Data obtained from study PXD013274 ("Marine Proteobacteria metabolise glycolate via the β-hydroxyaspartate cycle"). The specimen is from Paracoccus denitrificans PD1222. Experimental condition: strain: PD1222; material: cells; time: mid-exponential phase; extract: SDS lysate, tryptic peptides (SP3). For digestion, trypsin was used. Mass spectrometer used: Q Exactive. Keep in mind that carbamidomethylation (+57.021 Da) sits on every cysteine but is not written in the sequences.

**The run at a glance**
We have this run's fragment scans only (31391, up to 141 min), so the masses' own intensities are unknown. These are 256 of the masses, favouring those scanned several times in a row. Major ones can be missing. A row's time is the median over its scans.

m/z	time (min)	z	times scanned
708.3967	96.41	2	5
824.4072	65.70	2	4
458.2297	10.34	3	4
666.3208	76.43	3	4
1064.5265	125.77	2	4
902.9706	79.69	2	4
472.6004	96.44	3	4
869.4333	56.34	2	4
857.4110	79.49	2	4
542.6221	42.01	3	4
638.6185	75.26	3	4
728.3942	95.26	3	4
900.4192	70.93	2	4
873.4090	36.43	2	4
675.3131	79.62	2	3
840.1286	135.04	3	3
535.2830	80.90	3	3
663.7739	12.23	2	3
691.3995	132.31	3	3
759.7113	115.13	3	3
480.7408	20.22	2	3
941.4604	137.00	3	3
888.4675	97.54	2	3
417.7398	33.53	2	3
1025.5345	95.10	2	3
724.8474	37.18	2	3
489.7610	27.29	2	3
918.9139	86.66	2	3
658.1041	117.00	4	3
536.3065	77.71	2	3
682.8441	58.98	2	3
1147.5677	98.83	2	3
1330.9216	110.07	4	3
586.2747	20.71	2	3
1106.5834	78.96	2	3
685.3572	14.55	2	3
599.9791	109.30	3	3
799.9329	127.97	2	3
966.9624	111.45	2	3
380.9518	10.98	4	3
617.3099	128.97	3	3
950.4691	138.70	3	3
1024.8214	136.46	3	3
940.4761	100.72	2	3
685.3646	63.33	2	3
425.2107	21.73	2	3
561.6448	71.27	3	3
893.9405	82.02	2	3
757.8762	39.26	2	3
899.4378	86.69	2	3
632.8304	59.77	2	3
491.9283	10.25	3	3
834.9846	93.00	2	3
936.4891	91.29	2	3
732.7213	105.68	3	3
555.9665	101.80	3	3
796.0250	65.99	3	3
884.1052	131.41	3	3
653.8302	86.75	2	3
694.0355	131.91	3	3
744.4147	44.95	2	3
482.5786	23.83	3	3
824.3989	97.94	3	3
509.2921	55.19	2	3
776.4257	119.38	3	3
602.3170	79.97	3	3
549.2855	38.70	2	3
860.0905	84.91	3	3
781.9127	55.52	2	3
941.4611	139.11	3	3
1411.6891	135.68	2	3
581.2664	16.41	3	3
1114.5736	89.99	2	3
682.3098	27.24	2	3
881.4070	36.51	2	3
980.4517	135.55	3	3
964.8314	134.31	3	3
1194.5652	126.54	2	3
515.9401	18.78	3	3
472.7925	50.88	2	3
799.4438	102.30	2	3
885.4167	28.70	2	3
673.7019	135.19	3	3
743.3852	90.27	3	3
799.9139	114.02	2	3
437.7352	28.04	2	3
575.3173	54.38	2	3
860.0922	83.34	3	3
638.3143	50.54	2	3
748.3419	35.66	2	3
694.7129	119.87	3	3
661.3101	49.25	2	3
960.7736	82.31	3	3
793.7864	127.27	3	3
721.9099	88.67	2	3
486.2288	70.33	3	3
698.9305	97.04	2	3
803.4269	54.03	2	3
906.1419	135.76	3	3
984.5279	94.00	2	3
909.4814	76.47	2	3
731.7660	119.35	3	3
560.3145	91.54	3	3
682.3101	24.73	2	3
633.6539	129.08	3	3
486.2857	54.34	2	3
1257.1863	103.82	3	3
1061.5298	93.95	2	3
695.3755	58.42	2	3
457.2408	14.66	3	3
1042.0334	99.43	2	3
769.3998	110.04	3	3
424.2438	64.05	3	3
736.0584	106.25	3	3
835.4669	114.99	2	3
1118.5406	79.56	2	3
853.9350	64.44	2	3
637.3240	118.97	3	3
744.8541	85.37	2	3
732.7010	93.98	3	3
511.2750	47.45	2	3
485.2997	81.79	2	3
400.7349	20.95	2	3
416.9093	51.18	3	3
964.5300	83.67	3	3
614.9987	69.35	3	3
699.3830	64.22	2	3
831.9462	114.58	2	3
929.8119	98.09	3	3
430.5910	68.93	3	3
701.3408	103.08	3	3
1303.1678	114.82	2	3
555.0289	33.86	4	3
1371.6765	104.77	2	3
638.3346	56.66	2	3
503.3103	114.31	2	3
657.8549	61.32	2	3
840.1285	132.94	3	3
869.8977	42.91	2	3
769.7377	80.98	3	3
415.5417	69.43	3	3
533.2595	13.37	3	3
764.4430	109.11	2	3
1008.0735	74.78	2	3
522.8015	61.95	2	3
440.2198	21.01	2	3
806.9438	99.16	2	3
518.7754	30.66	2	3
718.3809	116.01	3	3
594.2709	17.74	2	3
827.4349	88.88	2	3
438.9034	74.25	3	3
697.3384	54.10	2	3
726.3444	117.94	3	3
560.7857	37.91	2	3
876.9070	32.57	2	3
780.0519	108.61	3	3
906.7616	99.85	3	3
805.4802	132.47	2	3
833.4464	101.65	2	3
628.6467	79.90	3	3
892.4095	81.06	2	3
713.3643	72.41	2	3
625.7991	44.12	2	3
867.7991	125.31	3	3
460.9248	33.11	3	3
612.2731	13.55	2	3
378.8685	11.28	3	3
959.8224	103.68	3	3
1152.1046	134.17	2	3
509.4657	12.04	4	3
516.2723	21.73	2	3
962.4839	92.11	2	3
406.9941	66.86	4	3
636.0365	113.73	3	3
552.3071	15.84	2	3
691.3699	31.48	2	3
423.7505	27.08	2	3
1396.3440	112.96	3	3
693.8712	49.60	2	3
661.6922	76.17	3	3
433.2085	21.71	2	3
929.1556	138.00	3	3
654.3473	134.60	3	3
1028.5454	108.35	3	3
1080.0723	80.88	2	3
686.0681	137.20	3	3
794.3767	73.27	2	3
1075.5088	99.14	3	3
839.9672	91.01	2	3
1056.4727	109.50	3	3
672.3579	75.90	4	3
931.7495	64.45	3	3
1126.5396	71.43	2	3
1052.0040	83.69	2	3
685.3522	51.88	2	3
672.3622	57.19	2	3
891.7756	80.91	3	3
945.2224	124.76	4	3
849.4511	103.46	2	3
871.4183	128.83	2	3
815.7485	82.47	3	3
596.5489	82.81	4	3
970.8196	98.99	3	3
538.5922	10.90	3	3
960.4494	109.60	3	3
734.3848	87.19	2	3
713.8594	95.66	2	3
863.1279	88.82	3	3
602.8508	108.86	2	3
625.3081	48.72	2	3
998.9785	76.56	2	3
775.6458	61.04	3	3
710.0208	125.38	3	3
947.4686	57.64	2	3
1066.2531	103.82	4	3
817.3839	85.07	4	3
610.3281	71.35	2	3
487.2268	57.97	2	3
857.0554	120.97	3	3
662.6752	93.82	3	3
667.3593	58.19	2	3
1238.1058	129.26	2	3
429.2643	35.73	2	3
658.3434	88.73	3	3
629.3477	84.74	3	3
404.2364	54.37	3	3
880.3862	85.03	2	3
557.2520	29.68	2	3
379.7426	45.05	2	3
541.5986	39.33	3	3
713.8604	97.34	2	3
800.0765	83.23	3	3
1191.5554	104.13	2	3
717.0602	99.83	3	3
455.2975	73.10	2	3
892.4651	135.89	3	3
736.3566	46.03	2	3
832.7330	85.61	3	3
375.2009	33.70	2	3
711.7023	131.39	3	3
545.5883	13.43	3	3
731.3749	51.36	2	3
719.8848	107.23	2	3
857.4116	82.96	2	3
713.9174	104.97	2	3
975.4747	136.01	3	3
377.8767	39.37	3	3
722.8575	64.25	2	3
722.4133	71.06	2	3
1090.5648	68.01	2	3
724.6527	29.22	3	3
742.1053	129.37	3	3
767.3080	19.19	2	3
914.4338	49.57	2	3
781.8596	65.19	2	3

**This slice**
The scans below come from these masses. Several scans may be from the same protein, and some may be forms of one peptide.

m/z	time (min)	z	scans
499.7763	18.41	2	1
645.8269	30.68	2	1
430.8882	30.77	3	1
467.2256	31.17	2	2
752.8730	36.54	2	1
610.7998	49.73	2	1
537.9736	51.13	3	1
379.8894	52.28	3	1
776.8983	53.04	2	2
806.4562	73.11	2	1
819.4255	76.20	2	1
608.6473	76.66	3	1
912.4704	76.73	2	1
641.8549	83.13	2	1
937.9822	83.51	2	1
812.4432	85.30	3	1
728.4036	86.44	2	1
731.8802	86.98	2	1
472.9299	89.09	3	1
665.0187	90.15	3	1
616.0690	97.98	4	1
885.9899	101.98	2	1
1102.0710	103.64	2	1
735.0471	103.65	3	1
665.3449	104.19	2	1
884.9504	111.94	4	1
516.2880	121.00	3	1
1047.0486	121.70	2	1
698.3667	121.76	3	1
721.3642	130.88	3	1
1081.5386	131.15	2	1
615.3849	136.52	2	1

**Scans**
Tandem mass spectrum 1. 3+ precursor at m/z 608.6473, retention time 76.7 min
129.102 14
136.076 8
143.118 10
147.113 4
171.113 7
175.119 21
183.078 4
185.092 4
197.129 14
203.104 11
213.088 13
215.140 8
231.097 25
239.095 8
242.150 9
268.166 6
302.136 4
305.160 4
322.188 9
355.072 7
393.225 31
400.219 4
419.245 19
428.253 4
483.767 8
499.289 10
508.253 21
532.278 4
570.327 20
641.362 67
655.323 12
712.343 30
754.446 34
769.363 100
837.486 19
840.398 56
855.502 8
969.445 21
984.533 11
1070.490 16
Ions assigned: 175.119: y1; 322.188: y2; 393.225: y3; 508.253: y4; 655.323: y5; 712.343: y6; 769.363: y7; 840.398: y8; 969.445: y9; 1070.490: y10; 400.219: b4; 499.289: b5; 570.327: b6; 641.362: b7; 754.446: b8; 855.502: b9; 428.253: b9^2+; 984.533: b10; 305.160: y2-NH3; 837.486: b9-H2O; 419.245: b9-H2O^2+; 483.767: b10-H2O^2+; 143.118: internal AV-CO; 171.113: internal AV; 197.129: internal IT-H2O; 203.104: internal TE-CO; 213.088: internal TE-H2O; 215.140: internal IT; 231.097: internal TE; 242.150: internal AVA; 302.136: internal TEA
Assignment: KAEAVAAITEAGGFDAFR
Probability correct: 0.99
From: Xylose isomerase domain protein TIM barrel (Pden_1677, A1B2N0)

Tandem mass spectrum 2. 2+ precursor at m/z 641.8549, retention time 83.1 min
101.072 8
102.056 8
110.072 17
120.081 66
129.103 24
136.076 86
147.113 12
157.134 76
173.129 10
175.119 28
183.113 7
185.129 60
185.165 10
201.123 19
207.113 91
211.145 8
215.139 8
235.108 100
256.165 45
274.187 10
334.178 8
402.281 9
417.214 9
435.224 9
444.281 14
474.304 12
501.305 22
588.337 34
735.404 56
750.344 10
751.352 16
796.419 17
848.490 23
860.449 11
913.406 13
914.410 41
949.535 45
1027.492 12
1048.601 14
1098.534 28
Ions assigned: 147.113: y1; 444.281: y4; 501.305: y5; 588.337: y6; 735.404: y7; 848.490: y8; 949.535: y9; 1048.601: y10; 235.108: b2; 334.178: b3; 435.224: b4; 129.103: y1-H2O; 417.214: b4-H2O; 207.113: a2; 173.129: internal VT-CO; 183.113: internal VT-H2O; 201.123: internal VT; 215.139: internal TL; 120.081: imm F; 136.076: imm Y
Assignment: AYVTLFSGPSLK
Probability correct: 0.99
From: Methyltransferase type 12 (Pden_3030, A1B6G9)

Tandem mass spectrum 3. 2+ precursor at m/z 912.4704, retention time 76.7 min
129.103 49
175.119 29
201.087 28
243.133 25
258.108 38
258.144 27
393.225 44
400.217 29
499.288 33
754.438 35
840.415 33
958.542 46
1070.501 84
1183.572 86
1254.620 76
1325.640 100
Same neutral mass as scan 1, at another charge and at about the same time. Recurring here: scan 1's b4, b5, b8, y1, y3, y8 and y10.
Ions assigned: 175.119: y1; 393.225: y3; 840.415: y8; 1070.501: y10; 1183.572: y11; 1254.620: y12; 1325.640: y13; 400.217: b4; 499.288: b5; 754.438: b8; 201.087: internal AE; 258.108: internal EAG
Assignment: KAEAVAAITEAGGFDAFR
Probability correct: 0.90
From: Xylose isomerase domain protein TIM barrel (Pden_1677, A1B2N0)

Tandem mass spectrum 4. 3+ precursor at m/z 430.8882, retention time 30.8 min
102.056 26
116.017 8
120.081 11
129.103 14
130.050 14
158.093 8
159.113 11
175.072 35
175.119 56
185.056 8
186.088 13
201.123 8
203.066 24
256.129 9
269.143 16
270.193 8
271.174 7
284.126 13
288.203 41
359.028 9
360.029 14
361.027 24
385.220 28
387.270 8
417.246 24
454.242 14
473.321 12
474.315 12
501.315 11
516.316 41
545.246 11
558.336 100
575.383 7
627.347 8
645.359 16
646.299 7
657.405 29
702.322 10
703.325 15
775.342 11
Ions assigned: 175.119: y1; 288.203: y2; 417.246: y3; 516.316: y4; 645.359: y5; 270.193: b2; 385.220: b3; 545.246: b4; 646.299: b5; 775.342: b6; 158.093: y1-NH3; 271.174: y2-NH3; 627.347: y5-H2O; 102.056: imm E
Assignment: RLDCTEVEIR
Probability correct: 0.99
From: Xylose isomerase domain protein TIM barrel (Pden_1677, A1B2N0)

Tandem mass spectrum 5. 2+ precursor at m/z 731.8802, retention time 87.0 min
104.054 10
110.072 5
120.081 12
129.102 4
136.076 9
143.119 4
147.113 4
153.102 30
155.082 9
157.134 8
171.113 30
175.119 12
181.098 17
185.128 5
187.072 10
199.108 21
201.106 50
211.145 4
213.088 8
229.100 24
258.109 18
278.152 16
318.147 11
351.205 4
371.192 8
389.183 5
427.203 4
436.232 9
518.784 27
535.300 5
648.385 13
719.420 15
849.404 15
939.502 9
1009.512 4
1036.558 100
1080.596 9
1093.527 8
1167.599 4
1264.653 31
Ions assigned: 175.119: y1; 436.232: y3; 535.300: y4; 648.385: y5; 719.420: y6; 939.502: y8; 1036.558: y9; 518.784: y9^2+; 1167.599: y10; 1264.653: y11; 199.108: b2; 427.203: b4; 181.098: b2-H2O; 278.152: b3-H2O; 1009.512: b10-H2O; 171.113: a2; 155.082: internal PG; 157.134: internal AL-CO; 185.128: internal AL; 201.106: internal PM-CO; 229.100: internal PM; 318.147: internal PGY; 389.183: internal PGYA; 104.054: imm M; 120.081: imm F; 136.076: imm Y
Assignment: PTPMPGYALVFNR
Probability correct: 0.99
From: Methyltransferase type 12 (Pden_3030, A1B6G9)

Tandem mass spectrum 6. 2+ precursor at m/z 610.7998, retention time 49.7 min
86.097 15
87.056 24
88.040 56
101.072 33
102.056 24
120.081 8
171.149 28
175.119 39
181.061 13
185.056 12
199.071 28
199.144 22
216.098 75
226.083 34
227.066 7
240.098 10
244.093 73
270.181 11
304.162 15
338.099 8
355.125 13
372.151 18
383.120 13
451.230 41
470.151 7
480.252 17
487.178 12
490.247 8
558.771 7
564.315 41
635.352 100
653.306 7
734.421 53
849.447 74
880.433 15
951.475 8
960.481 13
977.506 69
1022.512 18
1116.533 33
Ions assigned: 175.119: y1; 304.162: y2; 451.230: y3; 564.315: y4; 635.352: y5; 734.421: y6; 849.447: y7; 977.506: y8; 244.093: b2; 372.151: b3; 487.178: b4; 960.481: y8-NH3; 480.252: y8-H2O^2+; 226.083: b2-H2O; 227.066: b2-NH3; 355.125: b3-NH3; 470.151: b4-NH3; 87.056: a1; 216.098: a2; 86.097: imm L/I; 88.040: imm D; 101.072: imm Q; 102.056: imm E; 120.081: imm F
Assignment: NEQDVALFER
Probability correct: 0.99
From: ATPase associated with various cellular activities, AAA_5 (Pden_0548, A1AZG6)

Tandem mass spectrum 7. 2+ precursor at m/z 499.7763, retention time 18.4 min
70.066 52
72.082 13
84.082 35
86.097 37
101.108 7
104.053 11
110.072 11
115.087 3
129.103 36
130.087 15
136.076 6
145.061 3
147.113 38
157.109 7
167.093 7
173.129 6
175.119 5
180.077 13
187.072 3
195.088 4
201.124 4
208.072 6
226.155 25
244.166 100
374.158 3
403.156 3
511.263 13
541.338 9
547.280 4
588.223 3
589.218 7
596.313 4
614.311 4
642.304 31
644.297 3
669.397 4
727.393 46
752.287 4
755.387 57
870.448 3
Ions assigned: 147.113: y1; 244.166: y2; 511.263: b5; 642.304: b6; 755.387: b7; 129.103: y1-H2O; 130.087: y1-NH3; 226.155: y2-H2O; 614.311: a6; 727.393: a7; 187.072: internal GE; 70.066: imm P; 84.082: imm K-NH3; 86.097: imm L/I; 101.108: imm K; 104.053: imm M
Assignment: RPAGEMLPK
Probability correct: 0.99
From: ATPase associated with various cellular activities, AAA_5 (Pden_0548, A1AZG6)

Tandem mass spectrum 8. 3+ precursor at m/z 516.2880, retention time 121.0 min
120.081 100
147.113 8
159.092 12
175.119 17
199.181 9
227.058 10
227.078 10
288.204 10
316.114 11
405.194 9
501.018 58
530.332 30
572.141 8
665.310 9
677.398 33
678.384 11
Ions assigned: 175.119: y1; 288.204: y2; 530.332: y4; 677.398: y5; 199.181: a2; 316.114: internal DEA; 120.081: imm F
Assignment: ILDEALSQFLELR
Probability correct: 0.90
From: ATPase associated with various cellular activities, AAA_5 (Pden_0548, A1AZG6)

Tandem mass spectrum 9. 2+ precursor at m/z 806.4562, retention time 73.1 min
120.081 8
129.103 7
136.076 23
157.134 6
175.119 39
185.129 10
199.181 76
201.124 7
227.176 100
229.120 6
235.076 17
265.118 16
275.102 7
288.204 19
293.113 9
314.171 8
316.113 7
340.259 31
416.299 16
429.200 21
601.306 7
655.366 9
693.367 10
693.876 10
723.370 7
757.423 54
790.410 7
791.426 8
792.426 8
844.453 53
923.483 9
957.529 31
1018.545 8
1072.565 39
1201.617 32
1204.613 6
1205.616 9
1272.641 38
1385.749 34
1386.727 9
Ions assigned: 175.119: y1; 416.299: y3; 757.423: y6; 844.453: y7; 957.529: y8; 1072.565: y9; 1201.617: y10; 601.306: y10^2+; 1272.641: y11; 693.367: y12^2+; 227.176: b2; 340.259: b3; 655.366: b6; 199.181: a2; 157.134: internal LA-CO; 185.129: internal LA; 201.124: internal LS; 229.120: internal DL; 314.171: internal LAE; 316.113: internal AED; 429.200: internal LAED; 693.876: y12^2+ 13C
Assignment: LILAEDLSPEDLKR
Probability correct: 0.90
From: ATPase associated with various cellular activities, AAA_5 (Pden_0548, A1AZG6)

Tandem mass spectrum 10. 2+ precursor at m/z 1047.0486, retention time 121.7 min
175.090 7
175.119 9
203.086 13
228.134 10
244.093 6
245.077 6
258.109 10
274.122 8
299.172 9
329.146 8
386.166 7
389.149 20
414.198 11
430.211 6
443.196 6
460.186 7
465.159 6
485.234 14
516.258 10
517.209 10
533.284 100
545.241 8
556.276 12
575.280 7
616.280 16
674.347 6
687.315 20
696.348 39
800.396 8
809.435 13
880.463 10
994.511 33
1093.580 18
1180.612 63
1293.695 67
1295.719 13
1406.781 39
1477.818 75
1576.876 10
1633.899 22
Ions assigned: 175.119: y1; 533.284: y4; 696.348: y5; 809.435: y6; 880.463: y7; 994.511: y8; 1093.580: y9; 1180.612: y10; 1293.695: y11; 1406.781: y12; 1477.818: y13; 1576.876: y14; 1633.899: y15; 203.086: b2; 274.122: b3; 389.149: b4; 460.186: b5; 517.209: b6; 616.280: b7; 687.315: b8; 800.396: b9; 516.258: y4-NH3; 175.090: a2; 228.134: internal AGV; 244.093: internal DAG; 258.109: internal AAD; 299.172: internal NAL; 329.146: internal AADA
Assignment: MAADAGVAILSVNALYPFNR
Probability correct: 0.99
From: Xylose isomerase domain protein TIM barrel (Pden_1677, A1B2N0)

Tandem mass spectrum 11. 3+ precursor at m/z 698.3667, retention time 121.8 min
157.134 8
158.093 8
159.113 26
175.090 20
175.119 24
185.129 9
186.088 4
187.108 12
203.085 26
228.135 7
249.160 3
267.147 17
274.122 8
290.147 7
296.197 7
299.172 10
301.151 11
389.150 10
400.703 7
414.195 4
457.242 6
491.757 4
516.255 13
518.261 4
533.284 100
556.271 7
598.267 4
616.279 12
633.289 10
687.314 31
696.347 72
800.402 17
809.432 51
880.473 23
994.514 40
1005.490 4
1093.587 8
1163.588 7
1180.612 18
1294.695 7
The same neutral mass as scan 10, at another charge and at about the same time. Recurring here: scan 10's y1, y4, y5, y6, y7, y8, y9 and y10.
Ions assigned: 175.119: y1; 533.284: y4; 267.147: y4^2+; 696.347: y5; 809.432: y6; 880.473: y7; 994.514: y8; 1093.587: y9; 1180.612: y10; 203.085: b2; 274.122: b3; 389.150: b4; 616.279: b7; 687.314: b8; 800.402: b9; 158.093: y1-NH3; 516.255: y4-NH3; 1163.588: y10-NH3; 598.267: b7-H2O; 175.090: a2; 157.134: internal AI-CO; 159.113: internal SV-CO; 185.129: internal AI; 186.088: internal NA; 187.108: internal SV; 228.135: internal AGV; 299.172: internal NAL; 301.151: internal SVN
Assignment: MAADAGVAILSVNALYPFNR
Probability correct: 0.99
From: Xylose isomerase domain protein TIM barrel (Pden_1677, A1B2N0)

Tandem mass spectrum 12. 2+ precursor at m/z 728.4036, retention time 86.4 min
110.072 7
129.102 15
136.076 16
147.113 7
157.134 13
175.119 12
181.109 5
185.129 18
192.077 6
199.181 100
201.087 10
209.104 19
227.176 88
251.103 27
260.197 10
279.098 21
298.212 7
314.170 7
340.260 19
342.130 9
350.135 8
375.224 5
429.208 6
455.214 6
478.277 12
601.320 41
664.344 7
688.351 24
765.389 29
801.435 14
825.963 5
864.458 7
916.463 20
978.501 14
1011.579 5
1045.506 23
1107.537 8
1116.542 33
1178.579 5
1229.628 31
Compared with scan 9, this peptide measures about 156.11 Da lighter. Shared peaks include scan 9's b2 and b3. Moved by the same mass: scan 9's y3 to 260.197 (y2 here), y6 to 601.320 (y5 here), y7 to 688.351 (y6 here), y8 to 801.435 (y7 here), y9 to 916.463 (y8 here).
Ions assigned: 147.113: y1; 260.197: y2; 375.224: y3; 601.320: y5; 688.351: y6; 801.435: y7; 916.463: y8; 1045.506: y9; 1116.542: y10; 1229.628: y11; 227.176: b2; 340.260: b3; 129.102: y1-H2O; 199.181: a2; 157.134: internal LA-CO; 185.129: internal LA; 201.087: internal AE; 298.212: internal ILA; 314.170: internal LAE; 342.130: internal PED; 455.214: internal PEDL
Assignment: LILAEDLSPEDLK
Probability correct: 0.99
From: ATPase associated with various cellular activities, AAA_5 (Pden_0548, A1AZG6)
Likely also present: DYAENVTADFGVR/2 at m/z 728.84, with 175.119: y1; 279.098: b2; 350.135: b3; 478.277: y4; 664.344: y6; 765.389: y7; 864.458: y8; 978.501: y9; 1107.537: y10; 1178.579: y11

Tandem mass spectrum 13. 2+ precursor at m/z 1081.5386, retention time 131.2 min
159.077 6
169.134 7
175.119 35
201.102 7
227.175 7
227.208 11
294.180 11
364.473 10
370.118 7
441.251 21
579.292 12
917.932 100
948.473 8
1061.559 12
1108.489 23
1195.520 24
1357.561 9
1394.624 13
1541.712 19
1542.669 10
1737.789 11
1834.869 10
Ions assigned: 175.119: y1; 579.292: y5; 1108.489: y9; 1195.520: y10; 1394.624: y12; 1541.712: y13; 1737.789: y15; 1834.869: y16; 917.932: y16^2+; 227.175: b2; 294.180: internal PPV; 441.251: internal PPVF
Assignment: LLTPPVFAQSPMWDAFADR
Probability correct: 0.99
From: Methyltransferase type 12 (Pden_3030, A1B6G9)

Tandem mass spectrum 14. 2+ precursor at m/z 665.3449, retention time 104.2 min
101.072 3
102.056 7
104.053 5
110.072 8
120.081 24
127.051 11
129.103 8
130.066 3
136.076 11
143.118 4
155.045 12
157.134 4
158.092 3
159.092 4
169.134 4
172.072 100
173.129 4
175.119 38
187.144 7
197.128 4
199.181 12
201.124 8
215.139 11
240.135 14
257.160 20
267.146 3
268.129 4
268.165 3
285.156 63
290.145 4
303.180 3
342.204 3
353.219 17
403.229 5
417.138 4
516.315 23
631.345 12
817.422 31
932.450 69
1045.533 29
Ions assigned: 175.119: y1; 290.145: y2; 403.229: y3; 516.315: y4; 631.345: y5; 817.422: y6; 932.450: y7; 1045.533: y8; 172.072: b2; 285.156: b3; 158.092: y1-NH3; 155.045: b2-NH3; 267.146: b3-H2O; 268.129: b3-NH3; 257.160: a3; 342.204: internal LID; 417.138: internal DWD; 159.092: imm W
Assignment: GNLIDWDLLDR
Probability correct: 0.99
From: Methyltransferase type 12 (Pden_3030, A1B6G9)

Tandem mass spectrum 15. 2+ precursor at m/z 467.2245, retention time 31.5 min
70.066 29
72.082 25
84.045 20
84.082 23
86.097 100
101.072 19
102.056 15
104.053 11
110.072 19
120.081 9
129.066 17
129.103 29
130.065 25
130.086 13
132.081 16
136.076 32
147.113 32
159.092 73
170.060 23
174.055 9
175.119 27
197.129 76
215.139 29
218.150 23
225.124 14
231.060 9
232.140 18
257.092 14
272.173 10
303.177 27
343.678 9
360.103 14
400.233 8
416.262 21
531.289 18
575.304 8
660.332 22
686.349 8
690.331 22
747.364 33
Ions assigned: 175.119: y1; 232.140: y2; 303.177: y3; 416.262: y4; 531.289: y5; 660.332: y6; 747.364: y7; 84.045: imm E-H2O; 86.097: imm L/I; 102.056: imm E; 159.092: imm W
Assignment: WSEDLAGR
Probability correct: 0.99
From: Xylose isomerase domain protein TIM barrel (Pden_1677, A1B2N0)

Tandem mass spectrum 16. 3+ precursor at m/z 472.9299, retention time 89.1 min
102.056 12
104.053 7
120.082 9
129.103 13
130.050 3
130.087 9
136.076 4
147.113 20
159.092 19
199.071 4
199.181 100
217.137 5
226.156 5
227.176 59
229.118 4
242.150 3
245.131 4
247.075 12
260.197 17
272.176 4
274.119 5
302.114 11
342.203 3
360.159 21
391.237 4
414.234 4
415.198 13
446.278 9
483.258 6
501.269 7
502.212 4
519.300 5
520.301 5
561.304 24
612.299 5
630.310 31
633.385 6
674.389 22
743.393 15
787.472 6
Ions assigned: 147.113: y1; 260.197: y2; 446.278: y3; 561.304: y4; 674.389: y5; 787.472: y6; 226.156: b2; 414.234: b4; 501.269: b5; 630.310: b6; 743.393: b7; 129.103: y1-H2O; 130.087: y1-NH3; 483.258: b5-H2O; 612.299: b6-H2O; 342.203: internal LLD; 415.198: internal LDW; 502.212: internal PSTSE; 102.056: imm E; 159.092: imm W
Assignment: KPSTSELLDWLK
Probability correct: 0.99
From: ATPase associated with various cellular activities, AAA_5 (Pden_0548, A1AZG6)

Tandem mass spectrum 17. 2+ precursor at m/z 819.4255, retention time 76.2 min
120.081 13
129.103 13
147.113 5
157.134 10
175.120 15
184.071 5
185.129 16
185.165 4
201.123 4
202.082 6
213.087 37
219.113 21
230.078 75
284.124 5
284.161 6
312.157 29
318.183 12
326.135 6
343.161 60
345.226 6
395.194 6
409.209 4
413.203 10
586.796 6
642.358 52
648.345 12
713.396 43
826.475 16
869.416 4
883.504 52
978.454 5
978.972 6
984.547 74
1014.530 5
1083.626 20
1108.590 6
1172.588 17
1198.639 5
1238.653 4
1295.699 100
Ions assigned: 175.120: y1; 345.226: y3; 642.358: y6; 713.396: y7; 826.475: y8; 883.504: y9; 984.547: y10; 1083.626: y11; 1198.639: y12; 1295.699: y13; 648.345: y13^2+; 230.078: b2; 343.161: b3; 326.135: b3-NH3; 202.082: a2; 157.134: internal LA-CO; 185.129: internal LA; 201.123: internal VT; 213.087: internal PD; 312.157: internal PDV; 413.203: internal PDVT
Assignment: NDLPDVTGLAPAEVAR
Probability correct: 0.99
From: Xylose isomerase domain protein TIM barrel (Pden_1677, A1B2N0)

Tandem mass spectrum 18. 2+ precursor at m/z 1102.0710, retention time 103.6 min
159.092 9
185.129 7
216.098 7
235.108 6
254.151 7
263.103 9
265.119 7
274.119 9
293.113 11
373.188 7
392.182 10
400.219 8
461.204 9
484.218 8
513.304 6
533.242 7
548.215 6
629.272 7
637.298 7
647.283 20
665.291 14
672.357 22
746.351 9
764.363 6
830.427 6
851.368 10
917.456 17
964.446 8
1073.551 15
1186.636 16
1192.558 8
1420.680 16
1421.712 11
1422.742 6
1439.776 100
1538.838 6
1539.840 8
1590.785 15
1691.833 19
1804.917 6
Ions assigned: 672.357: y6; 830.427: y8; 917.456: y9; 1073.551: y11; 1186.636: y12; 1439.776: y15; 1538.838: y16; 293.113: b2; 392.182: b3; 665.291: b5; 764.363: b6; 1422.742: y15-NH3; 461.204: b4-H2O; 647.283: b5-H2O; 746.351: b6-H2O; 265.119: a2; 637.298: a5; 254.151: internal VPG; 274.119: internal SW; 373.188: internal VSW; 159.092: imm W; 1539.840: y16 13C
Assignment: EYVSWVPGVLGVSGTPEEVAK
Probability correct: 0.90
From: Electron transport protein SCO1/SenC (Pden_4443, A1BAG3)
Likely also present: LASQLTGLDIDILTEEEESK/2 at m/z 1102.56, with 185.129: b2; 400.219: b4; 513.304: b5; 851.368: y7; 964.446: y8; 1192.558: y10; 1420.680: y12; 1590.785: y14; 1691.833: y15; 1804.917: y16

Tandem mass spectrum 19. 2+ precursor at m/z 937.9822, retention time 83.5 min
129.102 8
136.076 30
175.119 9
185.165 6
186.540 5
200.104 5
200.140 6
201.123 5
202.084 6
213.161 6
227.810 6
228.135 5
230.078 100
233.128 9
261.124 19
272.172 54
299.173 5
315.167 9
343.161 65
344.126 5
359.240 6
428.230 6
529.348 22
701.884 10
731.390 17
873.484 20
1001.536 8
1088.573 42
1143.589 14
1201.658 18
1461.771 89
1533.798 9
Ions assigned: 175.119: y1; 359.240: y3; 529.348: y5; 873.484: y8; 1001.536: y9; 1088.573: y10; 1201.658: y11; 1461.771: y13; 731.390: y13^2+; 230.078: b2; 343.161: b3; 202.084: a2; 315.167: a3; 200.140: internal NI-CO; 201.123: internal LS; 228.135: internal NI; 233.128: internal PY-CO; 261.124: internal PY; 299.173: internal NIA; 136.076: imm Y
Assignment: DNIAPYLSQTQDGLALR
Probability correct: 0.99
From: Methyltransferase type 12 (Pden_3030, A1B6G9)

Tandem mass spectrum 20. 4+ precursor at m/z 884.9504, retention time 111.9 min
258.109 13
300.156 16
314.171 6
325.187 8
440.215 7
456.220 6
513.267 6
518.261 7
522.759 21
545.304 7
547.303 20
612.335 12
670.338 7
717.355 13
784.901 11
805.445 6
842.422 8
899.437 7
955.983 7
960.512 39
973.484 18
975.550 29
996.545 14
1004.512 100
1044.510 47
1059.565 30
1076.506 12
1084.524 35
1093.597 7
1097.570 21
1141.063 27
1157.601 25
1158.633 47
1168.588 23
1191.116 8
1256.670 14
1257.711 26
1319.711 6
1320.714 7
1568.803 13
Ions assigned: 545.304: y5; 960.512: y9; 1097.570: y10; 1168.588: y11; 1568.803: y15; 784.901: y15^2+; 842.422: y16^2+; 899.437: y17^2+; 955.983: y18^2+; 1004.512: y19^2+; 1084.524: y20^2+; 1141.063: y21^2+; 300.156: b3; 518.261: b5; 717.355: b8; 973.484: b11; 1044.510: b12; 1157.601: b13; 1256.670: b14; 314.171: y6-NH3^2+; 325.187: internal PLN; 440.215: internal PLND
Assignment: LADFAAGAGAQALVLCPLNDGTEIAHSQTVAALDR
Probability correct: 0.99
From: Xylose isomerase domain protein TIM barrel (Pden_1677, A1B2N0)
Likely also present: AAAGELVVVDSLNIAEAK/2 at m/z 885.48, with 513.267: b6; 612.335: b7; 1059.565: y10; 1158.633: y11; 1257.711: y12

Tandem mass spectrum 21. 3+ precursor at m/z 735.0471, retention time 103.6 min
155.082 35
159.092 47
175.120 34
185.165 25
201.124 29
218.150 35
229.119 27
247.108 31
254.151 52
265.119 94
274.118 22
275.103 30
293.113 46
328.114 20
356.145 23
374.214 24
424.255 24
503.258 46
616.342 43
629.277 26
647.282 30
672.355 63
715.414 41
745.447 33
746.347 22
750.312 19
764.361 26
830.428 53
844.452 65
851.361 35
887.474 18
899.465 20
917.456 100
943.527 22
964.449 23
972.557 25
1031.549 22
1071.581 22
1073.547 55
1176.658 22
The same neutral mass as scan 18, in a different charge state and at about the same time. Recurring here: that scan's b2, b6, y6, y8, y9 and y11.
Ions assigned: 218.150: y2; 672.355: y6; 830.428: y8; 917.456: y9; 1073.547: y11; 293.113: b2; 764.361: b6; 201.124: y2-NH3; 275.103: b2-H2O; 647.282: b5-H2O; 746.347: b6-H2O; 265.119: a2; 155.082: internal PG; 229.119: internal EV; 254.151: internal VPG; 274.118: internal SW; 356.145: internal PEE; 424.255: internal PGVLG; 159.092: imm W
Assignment: EYVSWVPGVLGVSGTPEEVAK
Probability correct: 0.90
From: Electron transport protein SCO1/SenC (Pden_4443, A1BAG3)

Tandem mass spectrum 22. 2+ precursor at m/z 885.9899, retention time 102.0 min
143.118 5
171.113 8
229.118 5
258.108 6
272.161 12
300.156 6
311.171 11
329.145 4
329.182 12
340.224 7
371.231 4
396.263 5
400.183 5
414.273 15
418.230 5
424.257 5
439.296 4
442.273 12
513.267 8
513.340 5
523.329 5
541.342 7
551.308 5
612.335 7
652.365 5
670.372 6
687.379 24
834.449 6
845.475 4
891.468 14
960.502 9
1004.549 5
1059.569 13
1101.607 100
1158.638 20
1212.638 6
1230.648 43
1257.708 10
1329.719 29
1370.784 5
Ions assigned: 687.379: y6; 834.449: y7; 891.468: y8; 1004.549: y9; 1101.607: y10; 551.308: y10^2+; 1230.648: y11; 1329.719: y12; 171.113: b2; 272.161: b3; 329.182: b4; 670.372: b7; 1212.638: y11-H2O; 311.171: b4-H2O; 424.257: b5-H2O; 523.329: b6-H2O; 652.365: b7-H2O; 143.118: a2; 229.118: internal VE; 371.231: internal TGLV; 400.183: internal PQSS; 513.267: internal PQSSL
Assignment: GLTGLVEPLGFPQSSLR
Probability correct: 0.99
From: Xylose isomerase domain protein TIM barrel (Pden_1677, A1B2N0)

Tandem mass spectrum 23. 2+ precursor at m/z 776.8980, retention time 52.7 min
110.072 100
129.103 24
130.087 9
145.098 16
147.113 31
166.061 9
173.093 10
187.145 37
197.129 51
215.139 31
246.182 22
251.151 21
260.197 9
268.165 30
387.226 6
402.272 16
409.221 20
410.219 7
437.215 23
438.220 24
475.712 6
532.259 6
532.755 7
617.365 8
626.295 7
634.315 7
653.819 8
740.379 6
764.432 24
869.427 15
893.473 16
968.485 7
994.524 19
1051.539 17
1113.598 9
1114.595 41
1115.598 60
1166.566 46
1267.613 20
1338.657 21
Ions assigned: 147.113: y1; 260.197: y2; 402.272: y4; 617.365: y6; 764.432: y7; 893.473: y8; 994.524: y9; 1051.539: y10; 1166.566: y11; 1267.613: y12; 634.315: y12^2+; 1338.657: y13; 215.139: b2; 387.226: b4; 129.103: y1-H2O; 130.087: y1-NH3; 197.129: b2-H2O; 268.165: b3-H2O; 187.145: a2; 145.098: internal TA-CO; 173.093: internal TA
Assignment: LTATDGTEFSQAALK
Probability correct: 0.99
From: Electron transport protein SCO1/SenC (Pden_4443, A1BAG3)

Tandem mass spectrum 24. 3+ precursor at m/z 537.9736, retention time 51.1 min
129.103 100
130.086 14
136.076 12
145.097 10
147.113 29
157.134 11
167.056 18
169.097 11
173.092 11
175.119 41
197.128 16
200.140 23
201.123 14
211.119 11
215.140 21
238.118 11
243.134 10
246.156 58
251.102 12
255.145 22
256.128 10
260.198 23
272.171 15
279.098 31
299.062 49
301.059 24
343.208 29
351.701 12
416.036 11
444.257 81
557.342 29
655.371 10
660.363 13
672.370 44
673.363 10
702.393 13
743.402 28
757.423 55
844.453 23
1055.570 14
Ions assigned: 175.119: y1; 272.171: y2; 343.208: y3; 444.257: y4; 557.342: y5; 672.370: y6; 743.402: y7; 844.453: y8; 200.140: b2; 655.371: b7; 1055.570: b11; 255.145: y2-NH3; 238.118: internal PAS-H2O; 256.128: internal PAS
Assignment: AKPASVTLTADITAPR
Probability correct: 0.90

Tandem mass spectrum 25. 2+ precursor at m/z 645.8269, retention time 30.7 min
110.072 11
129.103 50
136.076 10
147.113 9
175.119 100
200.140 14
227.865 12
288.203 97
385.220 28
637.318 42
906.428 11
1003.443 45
Same neutral mass as scan 4, at another charge and at about the same time. Recurring here: scan 4's b3, y1 and y2.
Ions assigned: 175.119: y1; 288.203: y2; 906.428: y7; 385.220: b3; 1003.443: b8; 637.318: p-NH3^2+
Assignment: RLDCTEVEIR
Probability correct: 0.90
From: Xylose isomerase domain protein TIM barrel (Pden_1677, A1B2N0)

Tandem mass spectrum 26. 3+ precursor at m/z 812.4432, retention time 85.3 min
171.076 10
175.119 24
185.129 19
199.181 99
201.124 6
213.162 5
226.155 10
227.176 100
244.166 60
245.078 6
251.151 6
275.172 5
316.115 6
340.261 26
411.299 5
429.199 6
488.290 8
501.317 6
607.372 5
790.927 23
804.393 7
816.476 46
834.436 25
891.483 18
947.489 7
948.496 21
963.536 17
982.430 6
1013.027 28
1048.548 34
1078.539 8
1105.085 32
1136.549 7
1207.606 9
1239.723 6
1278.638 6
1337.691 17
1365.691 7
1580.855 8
Relative to scan 9, this peptide measures about 823.41 Da heavier. The peaks in common include that scan's b2 and b3. Shifted by that mass, divided by the ion's charge: scan 9's y3 to 1239.723 (y11 here), y6 to 1580.855 (y14 here), y10^2+ to 1013.027 (y18^2+ here), y12^2+ to 1105.085 (y20^2+ here).
Ions assigned: 244.166: y2; 488.290: y4; 1239.723: y11; 1580.855: y14; 790.927: y14^2+; 834.436: y15^2+; 948.496: y17^2+; 1013.027: y18^2+; 1048.548: y19^2+; 1105.085: y20^2+; 227.176: b2; 340.261: b3; 411.299: b4; 226.155: y2-H2O; 199.181: a2; 185.129: internal LA; 201.124: internal LS; 245.078: internal ED; 316.115: internal AED; 429.199: internal LAED
Assignment: LILAEDLSPEDLKRPAGEMLPK
Probability correct: 0.90
From: ATPase associated with various cellular activities, AAA_5 (Pden_0548, A1AZG6)
Likely also present: TSASAEDFPAFIVNR/2 at m/z 812.90, with 175.119: y1; 501.317: y4; 816.476: y7; 1207.606: y10; 1365.691: y12

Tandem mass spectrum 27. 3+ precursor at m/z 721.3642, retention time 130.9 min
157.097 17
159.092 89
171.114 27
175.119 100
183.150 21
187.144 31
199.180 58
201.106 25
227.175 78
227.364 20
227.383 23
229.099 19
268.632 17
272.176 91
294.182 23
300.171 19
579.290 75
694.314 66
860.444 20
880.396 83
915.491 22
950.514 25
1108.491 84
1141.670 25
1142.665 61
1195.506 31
Same neutral mass as scan 13, at another charge and at about the same time. The peaks in common include that scan's b2, y1, y5, y9 and y10.
Ions assigned: 175.119: y1; 579.290: y5; 694.314: y6; 880.396: y7; 1108.491: y9; 1195.506: y10; 227.175: b2; 199.180: a2; 201.106: internal PM-CO; 229.099: internal PM; 294.182: internal PPV; 159.092: imm W
Assignment: LLTPPVFAQSPMWDAFADR
Probability correct: 0.90
From: Methyltransferase type 12 (Pden_3030, A1B6G9)

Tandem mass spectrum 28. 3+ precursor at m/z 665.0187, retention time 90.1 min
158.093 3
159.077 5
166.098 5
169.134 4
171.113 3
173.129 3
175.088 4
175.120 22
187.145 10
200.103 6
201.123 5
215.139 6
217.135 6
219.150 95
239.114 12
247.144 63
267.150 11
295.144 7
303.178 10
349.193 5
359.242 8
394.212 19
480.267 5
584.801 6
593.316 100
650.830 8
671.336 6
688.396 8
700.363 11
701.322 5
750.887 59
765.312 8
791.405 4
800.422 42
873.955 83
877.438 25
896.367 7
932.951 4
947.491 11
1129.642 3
Ions assigned: 175.120: y1; 359.242: y3; 688.396: y6; 480.267: y8^2+; 593.316: y10^2+; 650.830: y11^2+; 700.363: y12^2+; 750.887: y13^2+; 800.422: y14^2+; 873.955: y15^2+; 947.491: y16^2+; 247.144: b2; 394.212: b3; 158.093: y1-NH3; 584.801: y10-NH3^2+; 219.150: a2; 173.129: internal VT-CO; 201.123: internal VT; 267.150: internal FF-CO; 295.144: internal FF
Assignment: VFFVTVDPERDTVEALR
Probability correct: 0.99
From: Electron transport protein SCO1/SenC (Pden_4443, A1BAG3)

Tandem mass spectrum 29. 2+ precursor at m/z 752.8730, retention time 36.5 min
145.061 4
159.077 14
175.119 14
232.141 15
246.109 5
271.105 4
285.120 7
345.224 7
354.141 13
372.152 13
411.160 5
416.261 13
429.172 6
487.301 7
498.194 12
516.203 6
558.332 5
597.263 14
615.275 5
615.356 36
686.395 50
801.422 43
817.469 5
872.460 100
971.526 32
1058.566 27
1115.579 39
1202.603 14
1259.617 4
Ions assigned: 175.119: y1; 232.141: y2; 345.224: y3; 416.261: y4; 487.301: y5; 558.332: y6; 615.356: y7; 686.395: y8; 801.422: y9; 872.460: y10; 971.526: y11; 1058.566: y12; 1115.579: y13; 1202.603: y14; 159.077: b2; 246.109: b3; 285.120: b4-H2O; 372.152: b5-H2O; 429.172: b6-H2O; 516.203: b7-H2O; 615.275: b8-H2O; 145.061: internal GS
Assignment: TGSGSGSVADAGAAALGR
Probability correct: 0.99
From: Electron transport protein SCO1/SenC (Pden_4443, A1BAG3)

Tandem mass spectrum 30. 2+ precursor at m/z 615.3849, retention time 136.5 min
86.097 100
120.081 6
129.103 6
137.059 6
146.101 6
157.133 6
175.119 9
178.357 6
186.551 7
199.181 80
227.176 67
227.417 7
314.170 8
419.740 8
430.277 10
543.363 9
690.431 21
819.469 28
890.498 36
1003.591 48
Ions assigned: 175.119: y1; 430.277: y4; 543.363: y5; 690.431: y6; 819.469: y7; 890.498: y8; 1003.591: y9; 227.176: b2; 199.181: a2; 314.170: internal LAE; 86.097: imm L/I; 120.081: imm F
Assignment: LLLAEFLALAR
Probability correct: 0.99
From: Xylose isomerase domain protein TIM barrel (Pden_1677, A1B2N0)

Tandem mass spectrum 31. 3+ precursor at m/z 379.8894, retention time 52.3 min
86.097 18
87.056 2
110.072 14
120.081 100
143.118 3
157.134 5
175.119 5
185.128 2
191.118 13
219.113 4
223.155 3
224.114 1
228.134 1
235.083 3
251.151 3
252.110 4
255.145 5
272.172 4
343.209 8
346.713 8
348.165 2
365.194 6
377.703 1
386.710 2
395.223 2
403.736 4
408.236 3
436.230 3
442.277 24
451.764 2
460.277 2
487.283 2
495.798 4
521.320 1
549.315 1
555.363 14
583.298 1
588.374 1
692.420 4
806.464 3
Ions assigned: 175.119: y1; 272.172: y2; 343.209: y3; 442.277: y4; 555.363: y5; 692.420: y6; 346.713: y6^2+; 806.464: y7; 403.736: y7^2+; 460.277: y8^2+; 495.798: y9^2+; 219.113: b2; 583.298: b5; 255.145: y2-NH3; 395.223: y7-NH3^2+; 451.764: y8-NH3^2+; 487.283: y9-NH3^2+; 191.118: a2; 157.134: internal AL-CO; 185.128: internal AL; 223.155: internal HI-CO; 224.114: internal NH-CO; 228.134: internal LN; 251.151: internal HI; 252.110: internal NH; 365.194: internal LNH; 436.230: internal ALNH; 86.097: imm L/I; 87.056: imm N; 110.072: imm H; 120.081: imm F
Assignment: FALNHIVAPR
Probability correct: 0.99
From: Xylose isomerase domain protein TIM barrel (Pden_1677, A1B2N0)

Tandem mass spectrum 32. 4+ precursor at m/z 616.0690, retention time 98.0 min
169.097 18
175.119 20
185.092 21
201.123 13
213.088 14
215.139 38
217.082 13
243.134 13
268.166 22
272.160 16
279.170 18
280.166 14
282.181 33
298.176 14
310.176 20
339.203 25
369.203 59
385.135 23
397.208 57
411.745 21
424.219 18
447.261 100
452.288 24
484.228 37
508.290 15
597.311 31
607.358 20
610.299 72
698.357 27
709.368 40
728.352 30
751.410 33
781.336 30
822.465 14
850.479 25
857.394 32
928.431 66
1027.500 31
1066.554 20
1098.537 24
Ions assigned: 175.119: y1; 369.203: y3; 484.228: y4; 597.311: y5; 728.352: y6; 857.394: y7; 928.431: y8; 1027.500: y9; 1098.537: y10; 698.357: y13^2+; 272.160: b3; 508.290: b5; 607.358: b6; 751.410: b8; 850.479: b9; 1066.554: b11; 185.092: internal PS; 201.123: internal VT; 213.088: internal DP; 217.082: internal TD; 280.166: internal PSL-H2O; 298.176: internal PSL
Assignment: TGLVHVSGVTDPSLAVAEMLDGHR
Probability correct: 0.99
From: Xylose isomerase domain protein TIM barrel (Pden_1677, A1B2N0)

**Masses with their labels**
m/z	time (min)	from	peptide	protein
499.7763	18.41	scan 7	RPAGEMLPK	ATPase associated with various cellular activities, AAA_5 (A1AZG6)
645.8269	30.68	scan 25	RLDCTEVEIR	Xylose isomerase domain protein TIM barrel (A1B2N0)
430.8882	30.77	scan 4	RLDCTEVEIR	Xylose isomerase domain protein TIM barrel (A1B2N0)
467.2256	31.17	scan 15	WSEDLAGR	Xylose isomerase domain protein TIM barrel (A1B2N0)
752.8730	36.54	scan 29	TGSGSGSVADAGAAALGR	Electron transport protein SCO1/SenC (A1BAG3)
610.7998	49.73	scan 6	NEQDVALFER	ATPase associated with various cellular activities, AAA_5 (A1AZG6)
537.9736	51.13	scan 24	AKPASVTLTADITAPR	-
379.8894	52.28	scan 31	FALNHIVAPR	Xylose isomerase domain protein TIM barrel (A1B2N0)
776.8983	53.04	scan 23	LTATDGTEFSQAALK	Electron transport protein SCO1/SenC (A1BAG3)
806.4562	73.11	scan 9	LILAEDLSPEDLKR	ATPase associated with various cellular activities, AAA_5 (A1AZG6)
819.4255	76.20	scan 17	NDLPDVTGLAPAEVAR	Xylose isomerase domain protein TIM barrel (A1B2N0)
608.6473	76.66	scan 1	KAEAVAAITEAGGFDAFR	Xylose isomerase domain protein TIM barrel (A1B2N0)
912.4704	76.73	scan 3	KAEAVAAITEAGGFDAFR	Xylose isomerase domain protein TIM barrel (A1B2N0)
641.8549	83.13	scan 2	AYVTLFSGPSLK	Methyltransferase type 12 (A1B6G9)
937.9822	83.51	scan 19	DNIAPYLSQTQDGLALR	Methyltransferase type 12 (A1B6G9)
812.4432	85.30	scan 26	LILAEDLSPEDLKRPAGEMLPK	ATPase associated with various cellular activities, AAA_5 (A1AZG6)
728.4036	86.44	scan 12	LILAEDLSPEDLK	ATPase associated with various cellular activities, AAA_5 (A1AZG6)
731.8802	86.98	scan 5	PTPMPGYALVFNR	Methyltransferase type 12 (A1B6G9)
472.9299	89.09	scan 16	KPSTSELLDWLK	ATPase associated with various cellular activities, AAA_5 (A1AZG6)
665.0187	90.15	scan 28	VFFVTVDPERDTVEALR	Electron transport protein SCO1/SenC (A1BAG3)
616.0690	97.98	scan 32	TGLVHVSGVTDPSLAVAEMLDGHR	Xylose isomerase domain protein TIM barrel (A1B2N0)
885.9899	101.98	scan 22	GLTGLVEPLGFPQSSLR	Xylose isomerase domain protein TIM barrel (A1B2N0)
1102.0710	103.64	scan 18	EYVSWVPGVLGVSGTPEEVAK	Electron transport protein SCO1/SenC (A1BAG3)
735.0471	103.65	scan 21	EYVSWVPGVLGVSGTPEEVAK	Electron transport protein SCO1/SenC (A1BAG3)
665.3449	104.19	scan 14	GNLIDWDLLDR	Methyltransferase type 12 (A1B6G9)
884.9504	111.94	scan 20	LADFAAGAGAQALVLCPLNDGTEIAHSQTVAALDR	Xylose isomerase domain protein TIM barrel (A1B2N0)
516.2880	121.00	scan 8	ILDEALSQFLELR	ATPase associated with various cellular activities, AAA_5 (A1AZG6)
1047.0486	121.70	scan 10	MAADAGVAILSVNALYPFNR	Xylose isomerase domain protein TIM barrel (A1B2N0)
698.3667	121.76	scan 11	MAADAGVAILSVNALYPFNR	Xylose isomerase domain protein TIM barrel (A1B2N0)
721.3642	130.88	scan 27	LLTPPVFAQSPMWDAFADR	Methyltransferase type 12 (A1B6G9)
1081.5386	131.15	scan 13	LLTPPVFAQSPMWDAFADR	Methyltransferase type 12 (A1B6G9)
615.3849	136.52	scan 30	LLLAEFLALAR	Xylose isomerase domain protein TIM barrel (A1B2N0)

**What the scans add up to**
- Scans 1, 3, 4, 10, 11, 15, 17, 20, 22, 25, 30, 31 and 32: 10 peptides of Xylose isomerase domain protein TIM barrel (Pden_1677, A1B2N0). These scans cover residues 3-77, 81-115, 124-140, 142-159 and 180-203 of its 266 residues.
- Scans 2, 5, 13, 14, 19 and 27: 5 peptides of Methyltransferase type 12 (Pden_3030, A1B6G9). These scans cover residues 2-31, 148-159, 180-192 and 238-254 of its 274 residues.
- Scans 6, 7, 8, 9, 12, 16 and 26: 7 peptides of ATPase associated with various cellular activities, AAA_5 (Pden_0548, A1AZG6). These scans cover residues 200-212, 220-253 and 261-270 of its 279 residues.
- Scans 18, 21, 23, 28 and 29: 4 peptides of Electron transport protein SCO1/SenC (Pden_4443, A1BAG3). These scans cover residues 38-55, 60-74 and 114-151 of its 210 residues.